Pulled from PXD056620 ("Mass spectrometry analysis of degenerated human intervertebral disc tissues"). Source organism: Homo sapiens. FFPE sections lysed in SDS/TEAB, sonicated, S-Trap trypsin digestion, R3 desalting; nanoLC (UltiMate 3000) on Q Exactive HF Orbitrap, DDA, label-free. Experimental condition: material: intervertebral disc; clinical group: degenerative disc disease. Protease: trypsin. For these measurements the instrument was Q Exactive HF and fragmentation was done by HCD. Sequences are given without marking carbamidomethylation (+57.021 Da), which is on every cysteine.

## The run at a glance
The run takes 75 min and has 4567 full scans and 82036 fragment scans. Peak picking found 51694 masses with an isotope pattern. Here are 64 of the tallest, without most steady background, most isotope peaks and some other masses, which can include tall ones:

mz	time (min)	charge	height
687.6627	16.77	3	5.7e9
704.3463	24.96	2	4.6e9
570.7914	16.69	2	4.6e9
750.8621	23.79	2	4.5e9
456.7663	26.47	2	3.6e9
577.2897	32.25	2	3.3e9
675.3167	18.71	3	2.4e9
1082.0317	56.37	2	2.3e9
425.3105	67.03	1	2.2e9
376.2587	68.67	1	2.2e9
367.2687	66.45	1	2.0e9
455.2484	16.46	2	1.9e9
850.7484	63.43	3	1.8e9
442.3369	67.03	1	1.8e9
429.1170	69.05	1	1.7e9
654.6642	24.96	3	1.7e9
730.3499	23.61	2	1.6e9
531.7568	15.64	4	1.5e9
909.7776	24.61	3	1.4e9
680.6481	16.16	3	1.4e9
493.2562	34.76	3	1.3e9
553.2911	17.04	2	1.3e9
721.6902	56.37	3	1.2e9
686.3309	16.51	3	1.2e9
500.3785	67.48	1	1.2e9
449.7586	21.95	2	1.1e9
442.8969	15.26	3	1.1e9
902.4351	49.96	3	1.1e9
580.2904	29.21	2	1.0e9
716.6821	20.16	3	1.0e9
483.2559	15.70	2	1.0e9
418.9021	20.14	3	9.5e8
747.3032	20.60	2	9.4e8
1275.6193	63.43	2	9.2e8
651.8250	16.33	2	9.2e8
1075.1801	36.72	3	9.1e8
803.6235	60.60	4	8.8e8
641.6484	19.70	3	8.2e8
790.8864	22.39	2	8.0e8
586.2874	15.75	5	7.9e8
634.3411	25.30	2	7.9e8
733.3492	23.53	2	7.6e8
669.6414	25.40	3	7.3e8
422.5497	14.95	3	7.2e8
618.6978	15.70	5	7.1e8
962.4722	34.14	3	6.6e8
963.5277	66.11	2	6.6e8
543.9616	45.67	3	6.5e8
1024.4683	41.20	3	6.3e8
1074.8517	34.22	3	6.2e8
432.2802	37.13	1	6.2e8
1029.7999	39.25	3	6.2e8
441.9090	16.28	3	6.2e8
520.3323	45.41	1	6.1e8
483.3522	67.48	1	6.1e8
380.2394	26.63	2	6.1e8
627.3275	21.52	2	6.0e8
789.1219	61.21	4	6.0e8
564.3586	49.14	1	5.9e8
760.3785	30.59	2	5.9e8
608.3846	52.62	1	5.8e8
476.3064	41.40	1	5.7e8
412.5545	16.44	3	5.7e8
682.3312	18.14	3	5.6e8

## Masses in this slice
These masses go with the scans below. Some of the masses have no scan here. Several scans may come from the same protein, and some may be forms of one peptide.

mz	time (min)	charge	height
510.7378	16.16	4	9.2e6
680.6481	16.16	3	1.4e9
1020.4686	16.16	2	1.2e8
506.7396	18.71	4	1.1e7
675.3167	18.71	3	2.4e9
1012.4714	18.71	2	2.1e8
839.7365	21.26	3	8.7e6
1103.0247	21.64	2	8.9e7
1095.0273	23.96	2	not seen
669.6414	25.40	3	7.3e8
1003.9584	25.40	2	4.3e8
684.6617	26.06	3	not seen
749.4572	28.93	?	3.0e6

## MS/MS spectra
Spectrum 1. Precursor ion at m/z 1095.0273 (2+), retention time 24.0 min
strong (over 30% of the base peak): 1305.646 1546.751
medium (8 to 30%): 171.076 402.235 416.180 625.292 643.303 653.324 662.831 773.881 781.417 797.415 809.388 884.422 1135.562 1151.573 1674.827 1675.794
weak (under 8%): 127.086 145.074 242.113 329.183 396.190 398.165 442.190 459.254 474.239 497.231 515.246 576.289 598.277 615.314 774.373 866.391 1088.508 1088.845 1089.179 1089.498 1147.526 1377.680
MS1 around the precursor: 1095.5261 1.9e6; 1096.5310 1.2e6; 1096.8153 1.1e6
Fragment matches: 402.235 -> y4, 459.254 -> y5 +G, 797.415 -> y9, 1151.573 -> y13, 576.289 -> y13^2, 1305.646 -> y15 +PG, 653.324 -> y15^2, 1546.751 -> y18 +P(ox)GA, 773.881 -> y18^2, 809.388 -> y19^2 +A, 1674.827 -> y20 +G, 416.180 -> b5, 515.246 -> b6 +V, 643.303 -> b8 +GA, 884.422 -> b11 +P(ox)GA, 398.165 -> b5-H2O, 497.231 -> b6-H2O, 625.292 -> b8-H2O, 866.391 -> b11-H2O, 615.314 -> a8, 171.076 -> int. P(ox)G, 242.113 -> int. GAP(ox), 329.183 -> int. TGAV, 396.190 -> int. P(ox)GAPG
Best match: GETGAVGAP(ox)GAPGPP(ox)GSP(ox)GPAGPTGK
Confidence: unlikely
From: Collagen alpha-1(II) chain (COL2A1, P02458), if the peptide is right

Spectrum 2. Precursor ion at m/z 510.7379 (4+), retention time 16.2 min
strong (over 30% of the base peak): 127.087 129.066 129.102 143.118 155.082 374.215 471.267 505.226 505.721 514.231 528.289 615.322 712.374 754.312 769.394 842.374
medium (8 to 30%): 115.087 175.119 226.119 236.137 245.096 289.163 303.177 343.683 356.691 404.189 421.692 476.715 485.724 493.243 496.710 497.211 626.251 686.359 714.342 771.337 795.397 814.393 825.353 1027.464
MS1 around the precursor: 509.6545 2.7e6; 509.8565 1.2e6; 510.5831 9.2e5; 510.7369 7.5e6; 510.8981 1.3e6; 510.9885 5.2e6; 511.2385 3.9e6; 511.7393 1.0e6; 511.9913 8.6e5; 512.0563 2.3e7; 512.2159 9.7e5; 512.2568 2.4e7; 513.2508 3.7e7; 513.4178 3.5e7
Fragment matches: 175.119 -> y1 +R, 303.177 -> y3 +GA, 374.215 -> y4 +A, 471.267 -> y5 +P, 236.137 -> y5^2, 528.289 -> y6 +G, 615.322 -> y7 +S, 712.374 -> y8 +P, 356.691 -> y8^2, 769.394 -> y9 +G, 514.231 -> b5, 771.337 -> b8 +EAG, 842.374 -> b9 +A, 421.692 -> b9^2, 485.724 -> b10^2 +Q, 1027.464 -> b11 +G, 497.211 -> b5-NH3, 626.251 -> b6-NH3, 754.312 -> b8-NH3, 825.353 -> b9-NH3, 476.715 -> b10-H2O^2, 505.226 -> b11-H2O^2, 505.721 -> b11-NH3^2, 127.087 -> int. GP-CO, 129.066 -> int. AG, 155.082 -> int. GP, 226.119 -> int. GPA, 245.096 -> int. PM(ox)
Best match: QGDRGEAGAQGPM(ox)GPSGPAGAR
Confidence: confident
From: Collagen alpha-1(II) chain (COL2A1, P02458)

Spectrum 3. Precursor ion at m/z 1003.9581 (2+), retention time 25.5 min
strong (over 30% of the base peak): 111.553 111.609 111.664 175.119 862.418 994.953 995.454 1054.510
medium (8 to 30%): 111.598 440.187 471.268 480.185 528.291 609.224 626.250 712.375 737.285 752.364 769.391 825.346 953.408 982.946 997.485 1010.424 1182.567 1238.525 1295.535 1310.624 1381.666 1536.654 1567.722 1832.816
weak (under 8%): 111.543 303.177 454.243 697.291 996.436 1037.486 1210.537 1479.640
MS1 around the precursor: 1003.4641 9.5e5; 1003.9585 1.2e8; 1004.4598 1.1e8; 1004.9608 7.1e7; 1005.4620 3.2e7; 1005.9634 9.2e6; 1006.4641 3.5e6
Against scan 2, this peptide measures about 33.02 Da lighter. The peaks in common include scan 2's y1, y3, y5, y6, y8 and y9.
Fragment matches: 175.119 -> y1 +R, 303.177 -> y3 +GA, 471.268 -> y5 +PA, 528.291 -> y6 +G, 712.375 -> y8 +PS, 769.391 -> y9 +G, 997.485 -> y11 +PM, 1054.510 -> y12 +G, 1182.567 -> y13 +Q, 1310.624 -> y15 +GA, 1381.666 -> y16 +A, 1567.722 -> y18 +GE, 862.418 -> y19^2 +R, 440.187 -> b4, 626.250 -> b6 +GE, 697.291 -> b7 +A, 825.346 -> b9 +GA, 953.408 -> b10 +Q, 1010.424 -> b11 +G, 1238.525 -> b13 +PM, 1295.535 -> b14 +G, 1479.640 -> b16 +PS, 1536.654 -> b17 +G, 1832.816 -> b21, 454.243 -> y5-NH3, 752.364 -> y9-NH3, 1037.486 -> y12-NH3, 480.185 -> b5-NH3, 609.224 -> b6-NH3, 737.285 -> b8-NH3, 994.953 -> p-H2O^2, 995.454 -> p-NH3^2
Best match: (pyro)-QGDRGEAGAQGPMGPSGPAGAR
Confidence: confident
From: Collagen alpha-1(II) chain (COL2A1, P02458)

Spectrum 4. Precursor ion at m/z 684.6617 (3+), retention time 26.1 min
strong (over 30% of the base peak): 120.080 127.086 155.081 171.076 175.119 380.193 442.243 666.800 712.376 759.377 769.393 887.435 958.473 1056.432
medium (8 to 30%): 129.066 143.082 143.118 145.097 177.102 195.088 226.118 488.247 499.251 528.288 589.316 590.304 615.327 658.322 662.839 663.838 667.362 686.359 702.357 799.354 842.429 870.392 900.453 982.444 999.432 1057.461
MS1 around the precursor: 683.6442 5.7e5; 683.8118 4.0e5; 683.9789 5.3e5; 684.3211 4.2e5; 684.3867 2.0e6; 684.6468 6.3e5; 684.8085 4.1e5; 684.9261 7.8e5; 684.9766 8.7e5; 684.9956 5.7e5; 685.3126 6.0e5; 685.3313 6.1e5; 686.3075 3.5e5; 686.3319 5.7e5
Fragment matches: no assignments
Best match: not identified

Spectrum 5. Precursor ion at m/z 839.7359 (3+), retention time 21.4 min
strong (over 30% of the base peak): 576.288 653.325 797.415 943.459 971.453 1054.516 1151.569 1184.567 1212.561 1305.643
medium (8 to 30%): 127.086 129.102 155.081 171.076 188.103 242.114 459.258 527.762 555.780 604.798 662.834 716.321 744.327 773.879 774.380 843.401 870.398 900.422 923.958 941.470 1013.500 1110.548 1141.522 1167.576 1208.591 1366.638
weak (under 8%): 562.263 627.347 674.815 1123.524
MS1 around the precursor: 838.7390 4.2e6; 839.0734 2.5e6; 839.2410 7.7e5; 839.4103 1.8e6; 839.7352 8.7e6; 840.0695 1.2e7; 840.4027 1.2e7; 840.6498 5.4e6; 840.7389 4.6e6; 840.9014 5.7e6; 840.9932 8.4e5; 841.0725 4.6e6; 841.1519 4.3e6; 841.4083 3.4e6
Fragment matches: 459.258 -> y5, 627.347 -> y7 +PA, 797.415 -> y9 +P(ox)G, 941.470 -> y11 +GS, 1054.516 -> y12 +P(ox), 527.762 -> y12^2, 1151.569 -> y13 +P, 576.288 -> y13^2, 1208.591 -> y14 +G, 604.798 -> y14^2, 1305.643 -> y15 +P, 653.325 -> y15^2, 773.879 -> y18^2 +P(ox)GA, 744.327 -> b8, 843.401 -> b9 +V, 900.422 -> b10 +G, 971.453 -> b11 +A, 1141.522 -> b13 +P(ox)G, 1212.561 -> b14 +A, 1366.638 -> b16 +PG, 129.102 -> y1-H2O, 562.263 -> b13-H2O^2, 674.815 -> b16-H2O^2, 943.459 -> a11, 1184.567 -> a14, 127.086 -> int. PG-CO, 155.081 -> int. PG, 171.076 -> int. P(ox)G, 242.114 -> int. GAP(ox), 774.380 -> y18^2 M+1
Best match: GDRGETGAVGAP(ox)GAPGPP(ox)GSP(ox)GPAGPTGK
Confidence: possible
From: Collagen alpha-1(II) chain (COL2A1, P02458), if the peptide is right

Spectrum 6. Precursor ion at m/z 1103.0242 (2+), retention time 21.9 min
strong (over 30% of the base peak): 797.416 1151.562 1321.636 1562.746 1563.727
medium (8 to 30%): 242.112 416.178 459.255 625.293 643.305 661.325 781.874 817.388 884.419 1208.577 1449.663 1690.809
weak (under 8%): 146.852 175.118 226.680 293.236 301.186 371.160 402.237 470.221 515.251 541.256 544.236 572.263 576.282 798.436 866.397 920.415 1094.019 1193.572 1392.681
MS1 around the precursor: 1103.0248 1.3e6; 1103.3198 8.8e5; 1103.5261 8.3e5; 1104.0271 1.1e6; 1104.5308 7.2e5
Fragment matches: 402.237 -> y4, 459.255 -> y5 +G, 797.416 -> y9, 1151.562 -> y13, 576.282 -> y13^2, 1208.577 -> y14 +G, 1321.636 -> y15 +P(ox), 661.325 -> y15^2, 1392.681 -> y16 +A, 1562.746 -> y18 +P(ox)G, 781.874 -> y18^2, 817.388 -> y19^2 +A, 1690.809 -> y20 +G, 416.178 -> b5, 515.251 -> b6 +V, 572.263 -> b7 +G, 643.305 -> b8 +A, 884.419 -> b11 +P(ox)GA, 625.293 -> b8-H2O, 866.397 -> b11-H2O, 1094.019 -> p-H2O^2, 242.112 -> int. GAP(ox)
Best match: GETGAVGAP(ox)GAP(ox)GPP(ox)GSP(ox)GPAGPTGK
Confidence: unlikely
From: Collagen alpha-1(II) chain (COL2A1, P02458), if the peptide is right

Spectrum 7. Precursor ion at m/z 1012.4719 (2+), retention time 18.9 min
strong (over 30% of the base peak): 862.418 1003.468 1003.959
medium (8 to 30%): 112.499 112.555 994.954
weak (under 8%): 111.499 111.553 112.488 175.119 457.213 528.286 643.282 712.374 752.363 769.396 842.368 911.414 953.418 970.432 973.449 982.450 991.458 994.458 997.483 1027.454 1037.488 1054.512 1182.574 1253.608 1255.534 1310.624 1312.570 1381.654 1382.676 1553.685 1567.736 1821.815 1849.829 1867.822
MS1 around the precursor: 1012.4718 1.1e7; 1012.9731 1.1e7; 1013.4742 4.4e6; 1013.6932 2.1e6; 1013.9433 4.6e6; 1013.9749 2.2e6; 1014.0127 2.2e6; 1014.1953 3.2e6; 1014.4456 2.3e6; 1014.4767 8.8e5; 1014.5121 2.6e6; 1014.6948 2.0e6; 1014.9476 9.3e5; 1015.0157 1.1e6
Compared with scan 2, the neutral mass is about 15.99 Da lighter. Shared peaks include scan 2's b9, b11, y1, y6, y8 and y9.
Fragment matches: 175.119 -> y1 +R, 528.286 -> y6, 712.374 -> y8 +PS, 769.396 -> y9 +G, 997.483 -> y11 +PM, 1054.512 -> y12 +G, 1182.574 -> y13 +Q, 1253.608 -> y14 +A, 1310.624 -> y15 +G, 1381.654 -> y16 +A, 1567.736 -> y18 +GE, 862.418 -> y19^2 +R, 457.213 -> b4, 643.282 -> b6 +GE, 842.368 -> b9 +AGA, 970.432 -> b10 +Q, 1027.454 -> b11 +G, 1255.534 -> b13 +PM, 1312.570 -> b14 +G, 1553.685 -> b17 +PSG, 1849.829 -> b21, 752.363 -> y9-NH3, 1037.488 -> y12-NH3, 1821.815 -> y20-NH3, 911.414 -> y20-NH3^2, 953.418 -> b10-NH3, 1003.468 -> p-H2O^2, 1003.959 -> p-NH3^2
Best match: QGDRGEAGAQGPMGPSGPAGAR
Confidence: confident
From: Collagen alpha-1(II) chain (COL2A1, P02458)

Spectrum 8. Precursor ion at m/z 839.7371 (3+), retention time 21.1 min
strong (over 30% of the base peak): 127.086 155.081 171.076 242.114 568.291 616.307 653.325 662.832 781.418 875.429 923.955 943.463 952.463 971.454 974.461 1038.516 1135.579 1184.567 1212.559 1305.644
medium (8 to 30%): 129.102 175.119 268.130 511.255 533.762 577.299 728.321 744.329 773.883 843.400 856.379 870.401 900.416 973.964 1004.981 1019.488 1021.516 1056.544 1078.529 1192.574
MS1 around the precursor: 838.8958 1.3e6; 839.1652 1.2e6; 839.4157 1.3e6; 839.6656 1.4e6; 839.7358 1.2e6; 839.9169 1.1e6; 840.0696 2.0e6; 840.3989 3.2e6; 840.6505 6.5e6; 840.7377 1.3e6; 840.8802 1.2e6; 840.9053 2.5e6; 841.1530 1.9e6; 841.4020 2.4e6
Fragment matches: 781.418 -> y9, 1038.516 -> y12 +P(ox)GS, 1135.579 -> y13 +P, 568.291 -> y13^2, 1192.574 -> y14 +G, 1305.644 -> y15 +P(ox), 653.325 -> y15^2, 773.883 -> y18^2 +P(ox)GA, 744.329 -> b8, 843.400 -> b9 +V, 900.416 -> b10 +G, 971.454 -> b11 +A, 1212.559 -> b14 +P(ox)GA, 129.102 -> y1-H2O, 511.255 -> y12-NH3^2, 943.463 -> a11, 1184.567 -> a14, 127.086 -> int. GP-CO, 155.081 -> int. GP, 171.076 -> int. P(ox)G, 242.114 -> int. GAP(ox), 268.130 -> int. P(ox)GP
Best match: GDRGETGAVGAP(ox)GAP(ox)GPP(ox)GSPGPAGPTGK
Confidence: unlikely
From: Collagen alpha-1(II) chain (COL2A1, P02458), if the peptide is right

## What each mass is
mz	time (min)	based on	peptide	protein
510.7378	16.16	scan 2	QGDRGEAGAQGPM(ox)GPSGPAGAR	COL2A1
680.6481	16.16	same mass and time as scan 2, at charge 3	QGDRGEAGAQGPM(ox)GPSGPAGAR	COL2A1
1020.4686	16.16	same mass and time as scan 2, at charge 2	QGDRGEAGAQGPM(ox)GPSGPAGAR	COL2A1
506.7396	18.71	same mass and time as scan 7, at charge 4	QGDRGEAGAQGPMGPSGPAGAR	COL2A1
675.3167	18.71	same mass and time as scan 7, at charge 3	QGDRGEAGAQGPMGPSGPAGAR	COL2A1
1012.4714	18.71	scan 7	QGDRGEAGAQGPMGPSGPAGAR	COL2A1
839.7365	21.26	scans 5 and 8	GDRGETGAVGAP(ox)GAPGPP(ox)GSP(ox)GPAGPTGK (only a guess)	COL2A1, if the peptide is right
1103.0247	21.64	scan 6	GETGAVGAP(ox)GAP(ox)GPP(ox)GSP(ox)GPAGPTGK (only a guess)	COL2A1, if the peptide is right
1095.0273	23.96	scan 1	GETGAVGAP(ox)GAPGPP(ox)GSP(ox)GPAGPTGK (only a guess)	COL2A1, if the peptide is right
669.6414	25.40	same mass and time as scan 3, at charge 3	(pyro)-QGDRGEAGAQGPMGPSGPAGAR	COL2A1
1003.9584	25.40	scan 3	(pyro)-QGDRGEAGAQGPMGPSGPAGAR	COL2A1
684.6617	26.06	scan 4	unassigned	-
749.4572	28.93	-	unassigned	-